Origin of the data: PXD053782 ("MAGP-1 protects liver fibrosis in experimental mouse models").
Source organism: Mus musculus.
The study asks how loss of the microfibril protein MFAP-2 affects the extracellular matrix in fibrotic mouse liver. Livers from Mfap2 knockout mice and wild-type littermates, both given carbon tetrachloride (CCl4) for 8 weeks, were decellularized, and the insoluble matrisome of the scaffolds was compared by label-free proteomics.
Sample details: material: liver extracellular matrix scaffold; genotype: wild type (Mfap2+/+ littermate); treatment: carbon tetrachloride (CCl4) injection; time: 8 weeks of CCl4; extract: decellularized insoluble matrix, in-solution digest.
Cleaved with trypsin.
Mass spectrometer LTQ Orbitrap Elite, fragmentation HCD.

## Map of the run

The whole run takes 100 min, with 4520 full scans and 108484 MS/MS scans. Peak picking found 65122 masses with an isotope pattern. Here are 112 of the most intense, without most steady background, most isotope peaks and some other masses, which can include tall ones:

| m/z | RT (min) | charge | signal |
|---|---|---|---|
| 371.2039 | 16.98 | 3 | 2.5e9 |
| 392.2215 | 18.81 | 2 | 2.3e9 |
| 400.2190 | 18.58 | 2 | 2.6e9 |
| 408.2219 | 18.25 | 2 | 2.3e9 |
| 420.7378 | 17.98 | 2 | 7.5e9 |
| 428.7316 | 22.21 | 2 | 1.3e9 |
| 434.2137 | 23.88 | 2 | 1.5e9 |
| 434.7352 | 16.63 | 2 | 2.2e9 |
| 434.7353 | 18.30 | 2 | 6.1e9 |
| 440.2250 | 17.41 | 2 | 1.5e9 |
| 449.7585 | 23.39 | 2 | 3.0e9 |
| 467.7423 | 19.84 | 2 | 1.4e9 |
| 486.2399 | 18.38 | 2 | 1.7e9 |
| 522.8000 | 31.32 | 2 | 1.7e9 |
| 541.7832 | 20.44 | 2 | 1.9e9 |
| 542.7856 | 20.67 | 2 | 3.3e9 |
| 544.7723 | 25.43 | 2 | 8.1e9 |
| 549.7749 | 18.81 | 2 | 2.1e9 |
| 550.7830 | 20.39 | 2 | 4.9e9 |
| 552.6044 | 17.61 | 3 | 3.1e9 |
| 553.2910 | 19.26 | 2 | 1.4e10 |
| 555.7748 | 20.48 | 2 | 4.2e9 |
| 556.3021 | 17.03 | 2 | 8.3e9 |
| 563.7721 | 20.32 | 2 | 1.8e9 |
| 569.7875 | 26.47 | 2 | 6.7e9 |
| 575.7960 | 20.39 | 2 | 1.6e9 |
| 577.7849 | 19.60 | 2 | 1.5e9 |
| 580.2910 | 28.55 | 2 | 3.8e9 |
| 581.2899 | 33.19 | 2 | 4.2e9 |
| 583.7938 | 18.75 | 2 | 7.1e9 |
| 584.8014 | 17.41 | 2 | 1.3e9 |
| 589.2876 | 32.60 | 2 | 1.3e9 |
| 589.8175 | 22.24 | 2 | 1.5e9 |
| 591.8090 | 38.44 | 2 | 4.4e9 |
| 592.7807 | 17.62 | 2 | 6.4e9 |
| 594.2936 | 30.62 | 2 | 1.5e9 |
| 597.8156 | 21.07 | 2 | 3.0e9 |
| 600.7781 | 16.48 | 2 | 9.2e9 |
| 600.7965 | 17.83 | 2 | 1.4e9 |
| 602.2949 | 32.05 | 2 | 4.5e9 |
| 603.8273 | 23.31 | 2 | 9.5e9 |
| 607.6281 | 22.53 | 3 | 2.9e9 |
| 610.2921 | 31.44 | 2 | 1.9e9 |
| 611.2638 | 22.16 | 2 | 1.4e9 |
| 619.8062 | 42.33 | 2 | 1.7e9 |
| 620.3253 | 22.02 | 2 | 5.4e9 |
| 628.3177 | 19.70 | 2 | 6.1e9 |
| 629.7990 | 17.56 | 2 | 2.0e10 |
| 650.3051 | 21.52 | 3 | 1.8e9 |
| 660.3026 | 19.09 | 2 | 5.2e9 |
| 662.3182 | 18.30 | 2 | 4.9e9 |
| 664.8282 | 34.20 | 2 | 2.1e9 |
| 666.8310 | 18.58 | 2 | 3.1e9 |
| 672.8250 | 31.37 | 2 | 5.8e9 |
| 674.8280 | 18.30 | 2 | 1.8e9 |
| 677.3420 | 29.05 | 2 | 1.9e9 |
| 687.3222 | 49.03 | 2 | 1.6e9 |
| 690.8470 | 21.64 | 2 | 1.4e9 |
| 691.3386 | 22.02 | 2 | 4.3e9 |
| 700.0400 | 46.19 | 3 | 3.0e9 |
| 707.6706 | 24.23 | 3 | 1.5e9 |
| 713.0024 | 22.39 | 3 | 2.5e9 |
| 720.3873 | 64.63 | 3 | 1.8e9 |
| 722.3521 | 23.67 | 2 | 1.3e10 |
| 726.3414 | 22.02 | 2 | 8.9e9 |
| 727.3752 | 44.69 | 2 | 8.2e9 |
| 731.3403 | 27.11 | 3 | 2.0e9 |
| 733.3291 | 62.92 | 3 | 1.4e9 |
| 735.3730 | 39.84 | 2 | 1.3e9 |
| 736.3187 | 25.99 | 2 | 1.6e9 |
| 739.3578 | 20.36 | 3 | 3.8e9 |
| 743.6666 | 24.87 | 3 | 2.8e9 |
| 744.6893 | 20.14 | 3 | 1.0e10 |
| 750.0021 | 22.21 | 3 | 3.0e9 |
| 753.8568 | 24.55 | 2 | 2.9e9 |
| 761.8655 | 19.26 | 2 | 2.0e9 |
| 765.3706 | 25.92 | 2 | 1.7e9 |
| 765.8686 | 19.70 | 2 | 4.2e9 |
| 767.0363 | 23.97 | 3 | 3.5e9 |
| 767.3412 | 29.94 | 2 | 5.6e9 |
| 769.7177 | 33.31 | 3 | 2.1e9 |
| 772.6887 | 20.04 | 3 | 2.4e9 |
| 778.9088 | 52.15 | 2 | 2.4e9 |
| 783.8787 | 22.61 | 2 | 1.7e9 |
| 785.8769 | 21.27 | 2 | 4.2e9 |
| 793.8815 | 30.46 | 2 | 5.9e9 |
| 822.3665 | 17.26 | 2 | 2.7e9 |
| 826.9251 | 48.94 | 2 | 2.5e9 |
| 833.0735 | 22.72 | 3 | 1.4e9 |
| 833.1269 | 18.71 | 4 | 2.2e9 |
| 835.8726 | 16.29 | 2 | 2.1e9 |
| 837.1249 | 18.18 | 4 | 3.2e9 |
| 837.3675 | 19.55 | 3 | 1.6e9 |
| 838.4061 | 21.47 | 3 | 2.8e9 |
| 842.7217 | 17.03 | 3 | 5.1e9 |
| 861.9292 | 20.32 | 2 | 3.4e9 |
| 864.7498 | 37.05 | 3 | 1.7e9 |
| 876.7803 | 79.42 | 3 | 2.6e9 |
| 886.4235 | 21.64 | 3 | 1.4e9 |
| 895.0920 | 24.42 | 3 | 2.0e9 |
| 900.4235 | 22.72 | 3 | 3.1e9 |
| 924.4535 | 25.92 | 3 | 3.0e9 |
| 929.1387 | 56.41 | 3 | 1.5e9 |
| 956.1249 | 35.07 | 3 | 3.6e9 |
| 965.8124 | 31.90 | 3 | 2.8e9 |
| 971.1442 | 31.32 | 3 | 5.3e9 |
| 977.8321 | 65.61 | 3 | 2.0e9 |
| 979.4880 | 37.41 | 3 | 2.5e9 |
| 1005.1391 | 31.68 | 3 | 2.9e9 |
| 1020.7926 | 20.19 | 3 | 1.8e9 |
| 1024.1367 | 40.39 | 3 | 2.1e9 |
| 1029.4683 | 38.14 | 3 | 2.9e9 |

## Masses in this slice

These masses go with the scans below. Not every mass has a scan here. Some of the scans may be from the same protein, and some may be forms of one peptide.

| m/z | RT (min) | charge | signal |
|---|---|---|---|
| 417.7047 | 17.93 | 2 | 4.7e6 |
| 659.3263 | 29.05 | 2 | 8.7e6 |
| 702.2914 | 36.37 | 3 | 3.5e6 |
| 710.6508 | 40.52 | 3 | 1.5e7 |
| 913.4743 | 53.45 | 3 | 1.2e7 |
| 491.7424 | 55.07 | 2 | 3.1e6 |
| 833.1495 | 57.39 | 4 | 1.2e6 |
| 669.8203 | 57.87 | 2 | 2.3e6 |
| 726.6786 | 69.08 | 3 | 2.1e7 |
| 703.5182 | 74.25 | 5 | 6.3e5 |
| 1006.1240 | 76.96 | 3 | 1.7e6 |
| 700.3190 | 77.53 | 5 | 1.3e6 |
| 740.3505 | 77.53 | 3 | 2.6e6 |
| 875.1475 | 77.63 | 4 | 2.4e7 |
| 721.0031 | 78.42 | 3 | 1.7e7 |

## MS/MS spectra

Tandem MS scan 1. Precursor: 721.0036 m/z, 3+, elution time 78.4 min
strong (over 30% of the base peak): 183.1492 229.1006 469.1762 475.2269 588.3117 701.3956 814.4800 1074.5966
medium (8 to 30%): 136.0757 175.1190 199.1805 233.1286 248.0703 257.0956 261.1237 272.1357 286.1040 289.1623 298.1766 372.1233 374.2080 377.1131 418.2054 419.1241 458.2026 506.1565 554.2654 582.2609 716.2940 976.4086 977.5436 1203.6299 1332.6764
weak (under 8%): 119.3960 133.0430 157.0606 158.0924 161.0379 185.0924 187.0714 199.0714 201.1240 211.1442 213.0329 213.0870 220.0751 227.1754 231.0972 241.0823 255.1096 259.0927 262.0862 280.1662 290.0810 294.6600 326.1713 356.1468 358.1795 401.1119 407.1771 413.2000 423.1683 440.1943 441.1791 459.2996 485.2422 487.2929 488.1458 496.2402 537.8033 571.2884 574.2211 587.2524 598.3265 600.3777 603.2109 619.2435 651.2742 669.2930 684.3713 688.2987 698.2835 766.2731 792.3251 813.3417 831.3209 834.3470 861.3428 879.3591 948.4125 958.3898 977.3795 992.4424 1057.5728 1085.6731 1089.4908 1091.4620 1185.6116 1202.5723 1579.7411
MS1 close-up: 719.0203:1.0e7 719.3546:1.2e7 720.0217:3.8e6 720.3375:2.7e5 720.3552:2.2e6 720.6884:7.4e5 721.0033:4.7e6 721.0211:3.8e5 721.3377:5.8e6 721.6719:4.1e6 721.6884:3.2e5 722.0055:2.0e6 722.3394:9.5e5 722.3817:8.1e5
Fragment assignments:
- imm(C(cam)), 133.0430
- imm(Y), 136.0757
- y1-NH3, 158.0924
- y1, 175.1190
- int. PI-CO, 183.1492
- int. DP-CO, 185.0924
- int. GE, 187.0714
- int. LL-CO, 199.1805
- int. IS, 201.1240
- int. PI, 211.1442
- int. DP, 213.0870
- int. SC(cam)-CO, 220.0751
- int. LL, 227.1754
- a2, 229.1006
- int. EE-CO, 231.0972
- int. PY-CO, 233.1286
- int. EE-H2O, 241.0823
- int. SC(cam), 248.0703
- b2, 257.0956
- int. EE, 259.0927
- int. PY, 261.1237
- int. C(cam)E-CO, 262.0862
- y2-NH3, 272.1357
- int. PIS-H2O, 280.1662
- y2, 289.1623
- int. C(cam)E, 290.0810
- y5(2+), 294.6600
- int. PIS, 298.1766
- int. IDP, 326.1713
- int. EEP, 356.1468
- b3, 372.1233
- int. PYL, 374.2080
- int. SC(cam)E, 377.1131
- int. C(cam)EE-H2O, 401.1119
- y3, 418.2054
- int. C(cam)EE, 419.1241
- a4, 441.1791
- y4-NH3, 458.2026
- b4, 469.1762
- y4, 475.2269
- int. PYLL, 487.2929
- int. SC(cam)EE, 506.1565
- y9(2+), 537.8033
- a5, 554.2654
- y5-NH3, 571.2884
- b5, 582.2609
- int. PISC(cam)E, 587.2524
- y5, 588.3117
- int. PYLLI, 600.3777
- b6, 669.2930
- y6-NH3, 684.3713
- y6, 701.3956
- int. PISC(cam)EE, 716.2940
- y7, 814.4800
- y8, 977.5436
- y9-NH3, 1057.5728
- y9, 1074.5966
- y10, 1203.6299
- y11, 1332.6764
- y13, 1579.7411
Interpretation: C(pyrocam)IDPISC(cam)EEPYLLIGENR
Reliability: 75%
Protein: Fibulin-5 (Fbln5, Q9WVH9), if the peptide is right

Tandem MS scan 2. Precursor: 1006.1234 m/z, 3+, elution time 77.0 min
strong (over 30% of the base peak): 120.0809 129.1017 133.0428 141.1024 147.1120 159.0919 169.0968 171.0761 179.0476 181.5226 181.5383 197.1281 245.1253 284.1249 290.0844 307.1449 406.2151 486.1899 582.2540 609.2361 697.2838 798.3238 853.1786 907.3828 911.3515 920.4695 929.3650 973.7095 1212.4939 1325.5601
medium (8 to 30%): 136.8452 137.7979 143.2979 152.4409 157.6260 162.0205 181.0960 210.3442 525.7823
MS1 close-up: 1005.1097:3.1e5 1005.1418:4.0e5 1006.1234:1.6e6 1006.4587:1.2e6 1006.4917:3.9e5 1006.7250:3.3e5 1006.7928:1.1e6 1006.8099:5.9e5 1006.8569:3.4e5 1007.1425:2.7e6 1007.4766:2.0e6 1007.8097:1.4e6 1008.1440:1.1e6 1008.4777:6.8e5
Fragment assignments:
- imm(F), 120.0809
- y1-H2O, 129.1017
- imm(C(cam)), 133.0428
- int. PA-CO, 141.1024
- y1, 147.1120
- int. PA, 169.0968
- int. PAD, 284.1249
- y2, 307.1449
- y3, 406.2151
- b5, 582.2540
- b6, 697.2838
- b7, 798.3238
- y7, 907.3828
- b8-H2O, 911.3515
- b8, 929.3650
- b11, 1212.4939
- b12, 1325.5601
Interpretation: SEVEHDTMPADLPAIAADFVEDQEVC(cam)K
Reliability: 90%
Protein: Albumin (Alb, P07724)

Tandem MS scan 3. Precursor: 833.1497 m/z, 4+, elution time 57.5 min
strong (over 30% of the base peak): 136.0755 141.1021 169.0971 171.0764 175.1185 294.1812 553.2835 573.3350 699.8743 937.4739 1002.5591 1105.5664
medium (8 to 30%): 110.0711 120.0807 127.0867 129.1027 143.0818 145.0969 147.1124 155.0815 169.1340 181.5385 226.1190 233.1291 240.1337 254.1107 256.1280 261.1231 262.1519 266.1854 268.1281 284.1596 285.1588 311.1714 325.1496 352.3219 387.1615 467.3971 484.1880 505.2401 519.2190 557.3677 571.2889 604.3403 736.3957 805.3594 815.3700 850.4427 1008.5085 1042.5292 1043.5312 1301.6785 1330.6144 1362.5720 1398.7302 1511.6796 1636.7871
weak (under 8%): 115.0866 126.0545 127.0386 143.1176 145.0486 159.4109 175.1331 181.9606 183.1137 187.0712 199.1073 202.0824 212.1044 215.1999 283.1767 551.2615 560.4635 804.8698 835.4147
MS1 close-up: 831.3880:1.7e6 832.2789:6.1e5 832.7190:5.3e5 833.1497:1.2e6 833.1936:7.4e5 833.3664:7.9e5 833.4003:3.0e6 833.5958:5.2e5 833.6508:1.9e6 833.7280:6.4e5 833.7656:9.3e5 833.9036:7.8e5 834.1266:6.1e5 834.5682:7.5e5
Fragment assignments:
- int. AA-CO, 115.0866
- a2, 127.0867
- imm(Y), 136.0755
- int. PA-CO, 141.1021
- int. AA, 143.0818
- b2, 155.0815
- int. PA, 169.0971
- y1, 175.1185
- int. PT, 199.1073
- int. SN, 202.0824
- int. NP, 212.1044
- int. PY-CO, 233.1291
- int. PAA, 240.1337
- int. PAS, 256.1280
- int. PY, 261.1231
- y2, 262.1519
- int. PPV, 294.1812
- int. PAAA, 311.1714
- b4-H2O, 387.1615
- b5, 519.2190
- y10(2+), 553.2835
- int. PYPAAA, 571.2889
- y5, 573.3350
- y13(2+), 699.8743
- y6, 736.3957
- y7, 850.4427
- y8, 937.4739
- y9, 1008.5085
- y10, 1105.5664
- y12, 1301.6785
- y13, 1398.7302
- y31(2+), 1636.7871
Interpretation: GPYSNPYSTSYSGPYPAAAPPVPASNYPTISR
Reliability: 90%
Protein: Fibulin-5 (Fbln5, Q9WVH9)

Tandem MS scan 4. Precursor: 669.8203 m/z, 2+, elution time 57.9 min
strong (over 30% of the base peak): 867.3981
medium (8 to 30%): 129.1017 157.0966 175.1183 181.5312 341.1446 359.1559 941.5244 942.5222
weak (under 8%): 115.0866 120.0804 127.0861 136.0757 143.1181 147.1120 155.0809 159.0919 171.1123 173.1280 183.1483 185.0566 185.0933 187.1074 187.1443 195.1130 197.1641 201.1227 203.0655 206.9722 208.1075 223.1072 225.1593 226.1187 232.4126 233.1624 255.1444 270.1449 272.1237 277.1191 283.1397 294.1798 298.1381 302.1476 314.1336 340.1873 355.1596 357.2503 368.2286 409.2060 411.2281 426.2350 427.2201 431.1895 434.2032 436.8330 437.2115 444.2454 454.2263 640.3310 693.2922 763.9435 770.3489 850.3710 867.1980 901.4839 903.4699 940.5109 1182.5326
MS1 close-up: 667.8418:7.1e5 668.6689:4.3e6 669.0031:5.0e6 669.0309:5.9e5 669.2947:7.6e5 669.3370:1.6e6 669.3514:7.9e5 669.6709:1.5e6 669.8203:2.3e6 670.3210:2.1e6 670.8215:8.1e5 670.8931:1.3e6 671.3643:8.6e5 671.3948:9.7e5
Fragment assignments:
- imm(F), 120.0804
- int. PG-CO, 127.0861
- a2, 129.1017
- int. PG, 155.0809
- b2, 157.0966
- int. SI-CO, 173.1280
- y1, 175.1183
- int. DS-H2O, 185.0566
- int. SI, 201.1227
- int. DS, 203.0655
- b3, 272.1237
- int. FE, 277.1191
- int. PGF, 302.1476
- b4-H2O, 341.1446
- b4, 359.1559
- int. PGFE, 431.1895
- y7(2+), 434.2032
- y3, 437.2115
- b5-H2O, 454.2263
- y6, 770.3489
- y7-NH3, 850.3710
- y7, 867.3981
- y10, 1182.5326
Interpretation: GVDSIPGFEFDR
Reliability: 99%
Protein: Aminopeptidase B (Rnpep, Q8VCT3)

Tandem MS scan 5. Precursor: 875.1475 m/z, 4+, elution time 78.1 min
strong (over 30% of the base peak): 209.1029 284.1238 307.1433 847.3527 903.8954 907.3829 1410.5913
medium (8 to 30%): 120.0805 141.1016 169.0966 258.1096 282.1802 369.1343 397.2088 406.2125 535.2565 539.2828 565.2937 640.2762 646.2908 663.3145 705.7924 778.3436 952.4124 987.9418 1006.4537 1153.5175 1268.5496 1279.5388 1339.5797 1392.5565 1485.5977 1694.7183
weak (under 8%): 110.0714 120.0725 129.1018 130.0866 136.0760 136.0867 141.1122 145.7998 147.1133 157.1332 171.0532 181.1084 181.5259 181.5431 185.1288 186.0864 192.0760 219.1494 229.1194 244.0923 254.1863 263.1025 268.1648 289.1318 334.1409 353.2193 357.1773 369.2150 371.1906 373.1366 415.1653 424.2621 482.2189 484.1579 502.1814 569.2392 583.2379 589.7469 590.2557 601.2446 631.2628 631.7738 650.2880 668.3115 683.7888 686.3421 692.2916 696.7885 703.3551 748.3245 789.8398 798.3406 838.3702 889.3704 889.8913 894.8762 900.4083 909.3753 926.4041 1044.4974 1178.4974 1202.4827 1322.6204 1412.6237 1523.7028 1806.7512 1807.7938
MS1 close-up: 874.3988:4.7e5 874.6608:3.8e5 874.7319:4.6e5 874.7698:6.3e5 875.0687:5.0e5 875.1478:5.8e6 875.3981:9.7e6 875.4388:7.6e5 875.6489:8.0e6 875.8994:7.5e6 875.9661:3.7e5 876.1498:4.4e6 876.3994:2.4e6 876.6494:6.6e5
Against scan 2, the neutral mass is about 481.21 Da heavier. The peaks in common include that scan's y1, y2, y3 and y7. Moved by the same mass: that scan's b6 to 1178.4974 (b10 here), b7 to 1279.5388 (b11 here), b8 to 1410.5913 (b12 here).
Fragment assignments:
- imm(H), 110.0714
- imm(F), 120.0805
- y1-H2O, 129.1018
- y1-NH3, 130.0866
- int. PA-CO, 141.1016
- y1, 147.1133
- int. AI-CO, 157.1332
- int. PA, 169.0966
- a2, 181.1084
- int. AI, 185.1288
- b2, 209.1029
- int. EV, 229.1194
- int. DQ, 244.0923
- int. QE, 258.1096
- int. DF, 263.1025
- int. LPA, 282.1802
- int. PAD, 284.1238
- y2-H2O, 289.1318
- y2, 307.1433
- int. ADF, 334.1409
- int. PAIA, 353.2193
- int. QEV, 357.1773
- b3, 369.1343
- int. IAAD, 371.1906
- int. EDQ, 373.1366
- int. PADL, 397.2088
- y3, 406.2125
- int. MPAD, 415.1653
- b4, 482.2189
- int. EDQE, 502.1814
- y4, 535.2565
- int. PAIAAD, 539.2828
- b10(2+), 589.7469
- b11-H2O(2+), 631.2628
- b11(2+), 640.2762
- y5-NH3, 646.2908
- y5, 663.3145
- b12-H2O(2+), 696.7885
- b12(2+), 705.7924
- y6, 778.3436
- b14(2+), 789.8398
- b15(2+), 847.3527
- y7-H2O, 889.3704
- b16-H2O(2+), 894.8762
- b16(2+), 903.8954
- y7, 907.3829
- b8, 926.4041
- b17(2+), 952.4124
- b18(2+), 987.9418
- y8, 1006.4537
- y9, 1153.5175
- b10, 1178.4974
- y10, 1268.5496
- b11, 1279.5388
- y11, 1339.5797
- b12-H2O, 1392.5565
- b12, 1410.5913
- y13, 1523.7028
Interpretation: AHC(cam)LSEVEHDTMPADLPAIAADFVEDQEVC(cam)K
Reliability: 99%
Protein: Albumin (Alb, P07724)

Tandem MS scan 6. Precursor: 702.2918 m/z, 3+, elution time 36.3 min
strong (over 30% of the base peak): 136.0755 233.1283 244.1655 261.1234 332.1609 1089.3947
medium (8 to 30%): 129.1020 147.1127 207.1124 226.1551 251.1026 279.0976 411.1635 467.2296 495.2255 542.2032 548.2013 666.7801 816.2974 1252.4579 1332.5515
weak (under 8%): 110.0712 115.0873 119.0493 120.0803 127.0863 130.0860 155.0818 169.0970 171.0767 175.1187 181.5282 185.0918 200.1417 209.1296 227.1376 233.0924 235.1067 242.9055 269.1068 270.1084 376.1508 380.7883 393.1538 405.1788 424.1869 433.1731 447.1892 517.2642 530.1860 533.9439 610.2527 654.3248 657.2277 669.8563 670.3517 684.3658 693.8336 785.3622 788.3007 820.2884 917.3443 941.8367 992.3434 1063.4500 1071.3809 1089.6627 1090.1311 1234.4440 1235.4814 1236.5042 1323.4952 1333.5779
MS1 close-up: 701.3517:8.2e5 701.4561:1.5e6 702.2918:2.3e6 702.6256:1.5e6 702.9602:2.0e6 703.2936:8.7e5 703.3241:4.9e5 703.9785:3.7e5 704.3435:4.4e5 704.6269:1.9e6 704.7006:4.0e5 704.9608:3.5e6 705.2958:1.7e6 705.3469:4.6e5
Fragment assignments:
- imm(H), 110.0712
- y1-H2O, 129.1020
- y1-NH3, 130.0860
- imm(Y), 136.0755
- y1, 147.1127
- y2-H2O, 226.1551
- y2-NH3, 227.1376
- y2, 244.1655
- a2, 251.1026
- int. PGD, 270.1084
- b2, 279.0976
- int. PYA, 332.1609
- b3, 376.1508
- int. HTGD, 411.1635
- int. YPGD, 433.1731
- int. DPYA, 447.1892
- int. PYAY, 495.2255
- y5, 517.2642
- int. PGDYD, 548.2013
- b5, 610.2527
- y6, 654.3248
- y12(2+), 666.7801
- y7, 785.3622
- y9, 1063.4500
- y12, 1332.5515
Interpretation: YDPYAYPGDYDMHTGDPK
Reliability: 99%
Protein: Eukaryotic translation initiation factor 3 subunit L (Eif3l, Q8QZY1)

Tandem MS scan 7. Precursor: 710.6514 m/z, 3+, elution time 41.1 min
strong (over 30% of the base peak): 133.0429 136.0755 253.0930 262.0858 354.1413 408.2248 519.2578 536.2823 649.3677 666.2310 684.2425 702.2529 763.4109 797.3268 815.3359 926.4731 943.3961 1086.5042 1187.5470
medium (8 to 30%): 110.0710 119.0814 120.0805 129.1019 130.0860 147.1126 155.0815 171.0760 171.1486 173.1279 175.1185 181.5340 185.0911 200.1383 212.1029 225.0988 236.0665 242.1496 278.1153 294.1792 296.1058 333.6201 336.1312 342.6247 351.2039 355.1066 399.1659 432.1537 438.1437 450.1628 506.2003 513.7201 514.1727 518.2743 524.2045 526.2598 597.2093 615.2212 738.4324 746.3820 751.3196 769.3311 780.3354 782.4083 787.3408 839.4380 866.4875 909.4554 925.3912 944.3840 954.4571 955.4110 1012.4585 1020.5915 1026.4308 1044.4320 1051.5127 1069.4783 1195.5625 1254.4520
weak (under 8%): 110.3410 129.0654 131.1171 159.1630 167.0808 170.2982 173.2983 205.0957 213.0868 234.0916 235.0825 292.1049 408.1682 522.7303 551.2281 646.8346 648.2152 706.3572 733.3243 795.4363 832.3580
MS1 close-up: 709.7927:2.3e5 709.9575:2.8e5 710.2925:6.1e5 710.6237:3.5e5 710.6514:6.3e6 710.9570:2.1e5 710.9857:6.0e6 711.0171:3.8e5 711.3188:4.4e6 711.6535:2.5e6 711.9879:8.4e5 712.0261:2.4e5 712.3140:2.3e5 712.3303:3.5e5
Fragment assignments:
- imm(H), 110.0710
- imm(F), 120.0805
- y1-H2O, 129.1019
- y1-NH3, 130.0860
- imm(C(cam)), 133.0429
- imm(Y), 136.0755
- y1, 147.1126
- int. GF, 205.0957
- a2, 225.0988
- int. TC(cam)-CO, 234.0916
- b2-H2O, 235.0825
- b2-NH3, 236.0665
- int. LQ, 242.1496
- b2, 253.0930
- int. TC(cam), 262.0858
- int. YN, 278.1153
- y2, 294.1792
- b3-H2O, 336.1312
- b6-H2O(2+), 342.6247
- y3, 351.2039
- b3, 354.1413
- b7-H2O(2+), 399.1659
- b7(2+), 408.1682
- y4, 408.2248
- int. C(cam)YN, 438.1437
- int. TC(cam)TS, 450.1628
- b9-H2O(2+), 513.7201
- b4, 514.1727
- y5-NH3, 519.2578
- b9(2+), 522.7303
- y5, 536.2823
- int. C(cam)YNL, 551.2281
- b5-H2O, 597.2093
- b5, 615.2212
- y6, 649.3677
- b6-H2O, 684.2425
- b6, 702.2529
- y7-NH3, 746.3820
- y7, 763.4109
- a7, 787.3408
- b7-H2O, 797.3268
- b7, 815.3359
- y8-NH3, 909.4554
- b8-H2O, 925.3912
- y8, 926.4731
- b8, 943.3961
- b9-H2O, 1026.4308
- y9-NH3, 1069.4783
- y9, 1086.5042
- y10, 1187.5470
Interpretation: N(deam)HTC(cam)TSLQTC(cam)YNLQGGFK
Reliability: 98%
Protein: Fibulin-5 (Fbln5, Q9WVH9)

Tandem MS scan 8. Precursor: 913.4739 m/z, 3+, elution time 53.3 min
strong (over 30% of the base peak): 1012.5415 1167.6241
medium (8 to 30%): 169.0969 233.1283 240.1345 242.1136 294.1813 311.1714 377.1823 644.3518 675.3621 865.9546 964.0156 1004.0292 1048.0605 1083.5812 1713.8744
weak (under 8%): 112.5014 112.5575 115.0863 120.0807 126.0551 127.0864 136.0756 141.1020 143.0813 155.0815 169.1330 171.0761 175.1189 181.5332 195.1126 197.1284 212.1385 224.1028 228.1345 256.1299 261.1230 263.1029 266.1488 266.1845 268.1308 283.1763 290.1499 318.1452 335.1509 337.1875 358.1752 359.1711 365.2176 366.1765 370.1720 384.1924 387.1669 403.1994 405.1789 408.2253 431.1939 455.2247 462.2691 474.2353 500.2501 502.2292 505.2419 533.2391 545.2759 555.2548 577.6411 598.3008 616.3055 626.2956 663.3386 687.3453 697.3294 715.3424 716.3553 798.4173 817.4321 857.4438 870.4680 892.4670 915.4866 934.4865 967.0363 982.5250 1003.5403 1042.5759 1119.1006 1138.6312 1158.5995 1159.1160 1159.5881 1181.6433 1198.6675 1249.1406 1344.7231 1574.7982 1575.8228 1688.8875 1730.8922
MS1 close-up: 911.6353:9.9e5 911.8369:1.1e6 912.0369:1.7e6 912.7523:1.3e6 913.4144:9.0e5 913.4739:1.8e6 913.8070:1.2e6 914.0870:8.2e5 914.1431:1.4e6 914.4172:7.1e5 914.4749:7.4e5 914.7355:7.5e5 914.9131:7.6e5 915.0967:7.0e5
Fragment assignments:
- int. AA-CO, 115.0863
- int. GP-CO, 127.0864
- imm(Y), 136.0756
- int. PA-CO, 141.1020
- int. AA, 143.0813
- int. GP, 155.0815
- int. PA, 169.0969
- int. PV-CO, 169.1330
- y1, 175.1189
- int. PP, 195.1126
- int. PV, 197.1284
- b3-H2O, 224.1028
- int. PY-CO, 233.1283
- int. PAA, 240.1345
- b3, 242.1136
- int. PAS, 256.1299
- int. PY, 261.1230
- int. APP, 266.1488
- int. PPV, 294.1813
- int. PAAA, 311.1714
- int. GPY, 318.1452
- y2, 335.1509
- int. AAPP, 337.1875
- int. PYP, 358.1752
- int. APPV, 365.2176
- int. PASN, 370.1720
- a4, 377.1823
- b4-H2O, 387.1669
- int. YPAA, 403.1994
- b4, 405.1789
- int. PAAAP, 408.2253
- int. PPVPA, 462.2691
- a5, 474.2353
- int. PYPAA, 500.2501
- b5, 502.2292
- int. PASNY, 533.2391
- b6-H2O, 555.2548
- b7-H2O, 626.2956
- y5, 644.3518
- a8, 687.3453
- b8-H2O, 697.3294
- b8, 715.3424
- y14(2+), 817.4321
- y15-NH3(2+), 857.4438
- y15(2+), 865.9546
- y7-NH3, 870.4680
- y16(2+), 915.4866
- y17(2+), 964.0156
- y18-H2O(2+), 1003.5403
- y18-NH3(2+), 1004.0292
- y18(2+), 1012.5415
- y19(2+), 1048.0605
- y20(2+), 1083.5812
- y21(2+), 1119.1006
- b13-H2O, 1158.5995
- y22-NH3(2+), 1159.1160
- y22(2+), 1167.6241
- y10-NH3, 1181.6433
- y10, 1198.6675
- y23(2+), 1249.1406
- y11-NH3, 1344.7231
- y15-NH3, 1713.8744
- y15, 1730.8922
Interpretation: SGPYPAAAPPVPASNYPTISRPLVC(cam)R
Reliability: 99%
Protein: Fibulin-5 (Fbln5, Q9WVH9)

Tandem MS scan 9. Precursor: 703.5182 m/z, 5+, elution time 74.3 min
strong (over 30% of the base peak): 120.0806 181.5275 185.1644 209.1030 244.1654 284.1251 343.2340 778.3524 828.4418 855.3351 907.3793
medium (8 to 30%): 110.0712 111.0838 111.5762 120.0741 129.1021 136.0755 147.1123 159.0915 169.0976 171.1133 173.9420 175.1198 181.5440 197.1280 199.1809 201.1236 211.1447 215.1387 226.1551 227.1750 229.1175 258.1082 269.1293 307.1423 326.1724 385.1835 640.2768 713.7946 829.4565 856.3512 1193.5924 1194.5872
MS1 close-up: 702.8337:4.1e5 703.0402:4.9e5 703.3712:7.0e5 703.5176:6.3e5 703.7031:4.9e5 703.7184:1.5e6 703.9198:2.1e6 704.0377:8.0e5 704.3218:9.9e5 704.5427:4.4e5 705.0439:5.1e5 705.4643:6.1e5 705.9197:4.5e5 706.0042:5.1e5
Relative to scan 5, this peptide measures about 15.99 Da heavier. Shared peaks include that scan's b2, b11(2+), y1, y2, y6 and y7. Moved by the same mass, divided by the ion's charge: scan 5's b12(2+) to 713.7946, b15(2+) to 855.3351.
Fragment assignments:
- imm(H), 110.0712
- imm(F), 120.0806
- y1-H2O, 129.1021
- y1, 147.1123
- b2, 209.1030
- int. AAD, 258.1082
- int. PAD, 284.1251
- y2, 307.1423
- int. DLP, 326.1724
- b11(2+), 640.2768
- b12(2+), 713.7946
- y6, 778.3524
- b15(2+), 855.3351
- y7, 907.3793
Interpretation: AHC(cam)LSEVEHDTM(ox)PADLPAIAADFVEDQEVC(cam)K
Reliability: 90%
Protein: Albumin (Alb, P07724)

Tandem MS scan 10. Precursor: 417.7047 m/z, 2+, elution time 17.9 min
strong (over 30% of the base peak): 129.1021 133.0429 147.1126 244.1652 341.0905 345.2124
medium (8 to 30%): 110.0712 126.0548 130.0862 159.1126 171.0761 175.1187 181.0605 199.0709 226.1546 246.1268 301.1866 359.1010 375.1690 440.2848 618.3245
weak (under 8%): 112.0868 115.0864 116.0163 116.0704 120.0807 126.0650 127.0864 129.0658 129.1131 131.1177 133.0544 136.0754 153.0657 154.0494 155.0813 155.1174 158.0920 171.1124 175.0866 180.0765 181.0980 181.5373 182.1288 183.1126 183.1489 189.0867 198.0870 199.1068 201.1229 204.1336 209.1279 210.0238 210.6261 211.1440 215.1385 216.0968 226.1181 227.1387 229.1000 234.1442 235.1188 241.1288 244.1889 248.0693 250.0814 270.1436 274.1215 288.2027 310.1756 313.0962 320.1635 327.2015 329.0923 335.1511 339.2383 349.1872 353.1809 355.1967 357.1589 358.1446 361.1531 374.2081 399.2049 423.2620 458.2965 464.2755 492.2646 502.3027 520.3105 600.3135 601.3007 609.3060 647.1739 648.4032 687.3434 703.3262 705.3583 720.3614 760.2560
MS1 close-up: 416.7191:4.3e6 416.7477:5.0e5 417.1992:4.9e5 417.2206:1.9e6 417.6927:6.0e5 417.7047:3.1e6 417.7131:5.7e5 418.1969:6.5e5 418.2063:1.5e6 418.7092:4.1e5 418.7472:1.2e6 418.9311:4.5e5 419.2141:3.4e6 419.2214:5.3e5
Fragment assignments:
- y1-H2O, 129.1021
- y1-NH3, 130.0862
- imm(C(cam)), 133.0429
- y1, 147.1126
- a2, 189.0867
- b2-H2O, 199.0709
- y2-H2O, 226.1546
- y2-NH3, 227.1387
- y2, 244.1652
- y3-H2O, 327.2015
- y3, 345.2124
- y6(2+), 353.1809
- int. C(cam)LT-H2O, 357.1589
- b3-H2O, 359.1010
- int. SC(cam)L, 361.1531
- int. C(cam)LT, 375.1690
- y4-H2O, 440.2848
- y4, 458.2965
- y5-H2O, 600.3135
- y5-NH3, 601.3007
- y5, 618.3245
- y6-H2O, 687.3434
- y6, 705.3583
Interpretation: ESC(cam)LTPK
Reliability: 99%
Protein: Albumin (Alb, P07724)

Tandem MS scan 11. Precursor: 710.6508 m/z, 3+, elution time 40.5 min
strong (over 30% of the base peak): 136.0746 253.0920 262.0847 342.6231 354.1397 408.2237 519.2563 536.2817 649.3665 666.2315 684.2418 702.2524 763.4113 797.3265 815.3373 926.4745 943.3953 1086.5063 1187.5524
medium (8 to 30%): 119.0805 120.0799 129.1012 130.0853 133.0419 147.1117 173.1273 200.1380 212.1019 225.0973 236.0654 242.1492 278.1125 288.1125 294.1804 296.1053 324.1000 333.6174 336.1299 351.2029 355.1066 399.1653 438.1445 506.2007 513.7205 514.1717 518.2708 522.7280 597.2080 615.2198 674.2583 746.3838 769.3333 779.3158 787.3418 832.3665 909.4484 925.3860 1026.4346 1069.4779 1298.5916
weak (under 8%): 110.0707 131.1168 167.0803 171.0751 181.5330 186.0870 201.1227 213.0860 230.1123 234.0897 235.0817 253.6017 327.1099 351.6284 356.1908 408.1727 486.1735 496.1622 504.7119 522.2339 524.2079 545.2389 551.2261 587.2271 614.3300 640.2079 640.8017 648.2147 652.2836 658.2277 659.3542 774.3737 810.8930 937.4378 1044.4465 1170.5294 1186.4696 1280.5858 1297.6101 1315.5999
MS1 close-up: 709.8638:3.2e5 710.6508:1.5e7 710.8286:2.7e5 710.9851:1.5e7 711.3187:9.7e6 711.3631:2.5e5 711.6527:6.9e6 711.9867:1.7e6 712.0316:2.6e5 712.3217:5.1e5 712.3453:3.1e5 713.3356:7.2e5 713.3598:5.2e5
The same precursor as scan 7. Shared peaks include scan 7's y3, y4, y5, y6, y7, y8, y9 and y10.
Fragment assignments:
- imm(H), 110.0707
- imm(F), 120.0799
- y1-H2O, 129.1012
- y1-NH3, 130.0853
- imm(C(cam)), 133.0419
- imm(Y), 136.0746
- y1, 147.1117
- int. SL-CO, 173.1273
- int. QG, 186.0870
- int. SL, 201.1227
- int. QT-H2O, 212.1019
- a2, 225.0973
- int. QT, 230.1123
- int. TC(cam)-CO, 234.0897
- b2-H2O, 235.0817
- b2-NH3, 236.0654
- int. LQ, 242.1492
- b2, 253.0920
- int. TC(cam), 262.0847
- int. YN, 278.1125
- y2, 294.1804
- int. C(cam)Y-CO, 296.1053
- int. C(cam)Y, 324.1000
- b3-H2O, 336.1299
- b6-H2O(2+), 342.6231
- y3, 351.2029
- b6(2+), 351.6284
- b3, 354.1397
- int. NLQ, 356.1908
- b7-H2O(2+), 399.1653
- b7(2+), 408.1727
- y4, 408.2237
- int. C(cam)YN, 438.1445
- a4, 486.1735
- b4-H2O, 496.1622
- b9-H2O(2+), 513.7205
- b4, 514.1717
- y5-NH3, 519.2563
- b9(2+), 522.7280
- y5, 536.2817
- int. C(cam)YNL, 551.2261
- a5, 587.2271
- b5-H2O, 597.2080
- b5, 615.2198
- y6, 649.3665
- a6, 674.2583
- b6-H2O, 684.2418
- b6, 702.2524
- y7-NH3, 746.3838
- y7, 763.4113
- a7, 787.3418
- b7-H2O, 797.3265
- b7, 815.3373
- y8-NH3, 909.4484
- b8-H2O, 925.3860
- y8, 926.4745
- b8, 943.3953
- b9-H2O, 1026.4346
- b9, 1044.4465
- y9-NH3, 1069.4779
- y9, 1086.5063
- y10-NH3, 1170.5294
- b10-H2O, 1186.4696
- y10, 1187.5524
- y11-H2O, 1297.6101
- y11-NH3, 1298.5916
- y11, 1315.5999
Interpretation: N(deam)HTC(cam)TSLQTC(cam)YNLQGGFK
Reliability: 98%
Protein: Fibulin-5 (Fbln5, Q9WVH9)

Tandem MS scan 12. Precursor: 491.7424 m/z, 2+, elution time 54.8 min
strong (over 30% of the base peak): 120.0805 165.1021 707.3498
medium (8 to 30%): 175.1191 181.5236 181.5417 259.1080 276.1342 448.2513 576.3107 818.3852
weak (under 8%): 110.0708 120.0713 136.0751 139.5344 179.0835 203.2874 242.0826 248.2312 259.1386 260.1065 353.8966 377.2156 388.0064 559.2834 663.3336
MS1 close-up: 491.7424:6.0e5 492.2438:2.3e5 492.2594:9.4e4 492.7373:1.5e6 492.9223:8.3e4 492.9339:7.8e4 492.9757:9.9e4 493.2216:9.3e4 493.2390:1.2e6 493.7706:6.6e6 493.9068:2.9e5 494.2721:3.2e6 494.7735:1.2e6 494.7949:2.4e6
Fragment assignments:
- imm(F), 120.0805
- y1, 175.1191
- b2-NH3, 259.1080
- y2-NH3, 259.1386
- int. QM, 260.1065
- b2, 276.1342
- y3, 377.2156
- y4, 448.2513
- y5-NH3, 559.2834
- y5, 576.3107
- y6, 707.3498
- y7-NH3, 818.3852
Interpretation: FQMQATTR
Reliability: 99%
Protein: Fibulin-5 (Fbln5, Q9WVH9)

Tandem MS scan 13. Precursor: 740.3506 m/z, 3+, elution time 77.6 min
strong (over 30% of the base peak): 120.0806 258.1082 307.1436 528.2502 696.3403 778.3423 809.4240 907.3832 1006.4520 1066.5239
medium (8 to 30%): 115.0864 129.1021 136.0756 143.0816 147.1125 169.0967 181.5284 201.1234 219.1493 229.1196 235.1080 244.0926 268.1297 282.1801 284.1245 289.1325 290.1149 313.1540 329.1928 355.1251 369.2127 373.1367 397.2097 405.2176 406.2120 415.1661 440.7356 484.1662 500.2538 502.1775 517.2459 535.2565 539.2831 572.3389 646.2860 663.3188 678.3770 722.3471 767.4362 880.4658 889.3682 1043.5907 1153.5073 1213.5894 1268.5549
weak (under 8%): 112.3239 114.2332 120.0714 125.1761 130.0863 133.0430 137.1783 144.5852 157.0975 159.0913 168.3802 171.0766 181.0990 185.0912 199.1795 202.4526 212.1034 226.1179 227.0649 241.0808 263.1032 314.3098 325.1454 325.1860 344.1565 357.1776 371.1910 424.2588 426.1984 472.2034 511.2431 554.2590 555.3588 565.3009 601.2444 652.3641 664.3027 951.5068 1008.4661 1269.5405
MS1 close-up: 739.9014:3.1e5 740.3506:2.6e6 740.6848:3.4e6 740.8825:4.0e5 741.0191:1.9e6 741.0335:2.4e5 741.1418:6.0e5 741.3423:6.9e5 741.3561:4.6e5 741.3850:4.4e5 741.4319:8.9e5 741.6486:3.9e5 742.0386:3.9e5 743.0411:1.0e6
Compared with scan 2, the neutral mass is about 797.32 Da lighter. Recurring here: scan 2's y1, y2, y3 and y7. Moved by the same mass: that scan's b11 to 415.1661 (b4 here), b12 to 528.2502 (b5 here).
Fragment assignments:
- int. AA-CO, 115.0864
- imm(F), 120.0806
- y1-H2O, 129.1021
- y1-NH3, 130.0863
- imm(C(cam)), 133.0430
- int. AA, 143.0816
- y1, 147.1125
- int. PA, 169.0967
- int. DL-CO, 201.1234
- int. DL, 229.1196
- int. DF-CO, 235.1080
- int. DQ, 244.0926
- int. QE, 258.1082
- int. DF, 263.1032
- y4(2+), 268.1297
- int. LPA, 282.1801
- int. PAD, 284.1245
- y2-H2O, 289.1325
- y2-NH3, 290.1149
- y2, 307.1436
- int. EDQ-H2O, 355.1251
- int. QEV, 357.1776
- int. IAAD, 371.1910
- int. EDQ, 373.1367
- int. PADL, 397.2097
- y3, 406.2120
- b4, 415.1661
- int. PAIAA, 424.2588
- int. VEDQ, 472.2034
- a5, 500.2538
- int. EDQE, 502.1775
- y4-H2O, 517.2459
- b5, 528.2502
- y4, 535.2565
- int. PAIAAD, 539.2831
- int. PADLPA, 565.3009
- y5-NH3, 646.2860
- y5, 663.3188
- b7, 696.3403
- y6, 778.3423
- b8, 809.4240
- b9, 880.4658
- y7-H2O, 889.3682
- y7, 907.3832
- b10, 951.5068
- y8, 1006.4520
- b11, 1066.5239
- y9, 1153.5073
- b12, 1213.5894
- y10, 1268.5549
Interpretation: MPADLPAIAADFVEDQEVC(cam)K
Reliability: 98%
Protein: Albumin (Alb, P07724)

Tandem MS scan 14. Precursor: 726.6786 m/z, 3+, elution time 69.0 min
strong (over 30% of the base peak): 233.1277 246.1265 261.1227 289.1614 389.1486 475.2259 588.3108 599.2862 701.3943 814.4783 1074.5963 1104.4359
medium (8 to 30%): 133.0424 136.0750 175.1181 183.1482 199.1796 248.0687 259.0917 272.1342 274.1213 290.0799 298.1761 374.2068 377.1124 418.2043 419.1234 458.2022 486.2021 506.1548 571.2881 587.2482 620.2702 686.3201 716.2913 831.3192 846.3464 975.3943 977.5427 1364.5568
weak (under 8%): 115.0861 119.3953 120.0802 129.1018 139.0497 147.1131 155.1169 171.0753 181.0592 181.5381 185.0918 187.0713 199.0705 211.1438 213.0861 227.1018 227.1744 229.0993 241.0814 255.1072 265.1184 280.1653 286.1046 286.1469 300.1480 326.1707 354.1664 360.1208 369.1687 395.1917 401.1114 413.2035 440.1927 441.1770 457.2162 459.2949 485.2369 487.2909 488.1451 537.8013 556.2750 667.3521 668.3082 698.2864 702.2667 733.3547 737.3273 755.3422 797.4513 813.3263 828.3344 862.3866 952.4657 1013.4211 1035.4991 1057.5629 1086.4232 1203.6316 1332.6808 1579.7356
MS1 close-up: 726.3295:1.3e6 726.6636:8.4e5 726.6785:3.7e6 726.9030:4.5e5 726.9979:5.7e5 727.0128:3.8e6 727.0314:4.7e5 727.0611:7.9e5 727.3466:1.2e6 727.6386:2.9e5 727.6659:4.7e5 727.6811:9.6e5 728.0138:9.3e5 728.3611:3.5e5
Fragment assignments:
- a1, 133.0424
- imm(Y), 136.0750
- y1, 175.1181
- int. PI-CO, 183.1482
- int. DP-CO, 185.0918
- int. GE, 187.0713
- int. LL-CO, 199.1796
- int. PI, 211.1438
- int. DP, 213.0861
- int. EP, 227.1018
- int. LL, 227.1744
- int. PY-CO, 233.1277
- int. EE-H2O, 241.0814
- a2, 246.1265
- int. SC(cam), 248.0687
- int. EE, 259.0917
- int. PY, 261.1227
- y2-NH3, 272.1342
- b2, 274.1213
- int. PIS-H2O, 280.1653
- y5-NH3(2+), 286.1469
- y2, 289.1614
- int. C(cam)E, 290.0799
- int. PIS, 298.1761
- int. IDP, 326.1707
- int. PYL, 374.2068
- int. SC(cam)E, 377.1124
- b3, 389.1486
- int. C(cam)EE-H2O, 401.1114
- int. DPIS, 413.2035
- y3, 418.2043
- int. C(cam)EE, 419.1234
- y4-H2O, 457.2162
- y4-NH3, 458.2022
- y4, 475.2259
- b4, 486.2021
- int. PYLL, 487.2909
- int. SC(cam)EE, 506.1548
- y9(2+), 537.8013
- y5-NH3, 571.2881
- int. PISC(cam)E, 587.2482
- y5, 588.3108
- b5, 599.2862
- b6-H2O, 668.3082
- b6, 686.3201
- y6, 701.3943
- int. PISC(cam)EE, 716.2913
- y7-NH3, 797.4513
- y7, 814.4783
- b7-H2O, 828.3344
- b7, 846.3464
- b8, 975.3943
- y8, 977.5427
- y9-NH3, 1057.5629
- y9, 1074.5963
- b9-H2O, 1086.4232
- b9, 1104.4359
- y10, 1203.6316
- y11, 1332.6808
- b11, 1364.5568
- y13, 1579.7356
Interpretation: C(cam)IDPISC(cam)EEPYLLIGENR
Reliability: 99%
Protein: Fibulin-5 (Fbln5, Q9WVH9)

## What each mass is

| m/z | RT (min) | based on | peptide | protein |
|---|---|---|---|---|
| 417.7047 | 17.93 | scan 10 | ESC(cam)LTPK | Alb |
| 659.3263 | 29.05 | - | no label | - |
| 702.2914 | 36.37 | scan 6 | YDPYAYPGDYDMHTGDPK | Eif3l |
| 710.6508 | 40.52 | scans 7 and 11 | N(deam)HTC(cam)TSLQTC(cam)YNLQGGFK | Fbln5 |
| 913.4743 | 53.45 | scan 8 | SGPYPAAAPPVPASNYPTISRPLVC(cam)R | Fbln5 |
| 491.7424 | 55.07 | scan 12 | FQMQATTR | Fbln5 |
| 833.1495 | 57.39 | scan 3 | GPYSNPYSTSYSGPYPAAAPPVPASNYPTISR | Fbln5 |
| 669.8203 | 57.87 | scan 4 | GVDSIPGFEFDR | Rnpep |
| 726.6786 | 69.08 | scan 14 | C(cam)IDPISC(cam)EEPYLLIGENR | Fbln5 |
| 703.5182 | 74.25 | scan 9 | AHC(cam)LSEVEHDTM(ox)PADLPAIAADFVEDQEVC(cam)K | Alb |
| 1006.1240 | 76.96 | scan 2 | SEVEHDTMPADLPAIAADFVEDQEVC(cam)K | Alb |
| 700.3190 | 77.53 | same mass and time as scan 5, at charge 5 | AHC(cam)LSEVEHDTMPADLPAIAADFVEDQEVC(cam)K | Alb |
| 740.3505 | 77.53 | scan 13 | MPADLPAIAADFVEDQEVC(cam)K | Alb |
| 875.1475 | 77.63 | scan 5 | AHC(cam)LSEVEHDTMPADLPAIAADFVEDQEVC(cam)K | Alb |
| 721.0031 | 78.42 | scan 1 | C(pyrocam)IDPISC(cam)EEPYLLIGENR (uncertain) | Fbln5, if the peptide is right |

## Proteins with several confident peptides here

- Scans 2, 5, 9, 10 and 13: 4 peptides of Albumin (Alb, P07724). These scans cover residues 199-205 and 311-341 of its 608 residues.
- Scans 3, 7, 8, 11, 12 and 14: 5 peptides of Fibulin-5 (Fbln5, Q9WVH9). These scans cover residues 78-114, 296-331 and 366-373 of its 448 residues. Scan 1 may belong here too.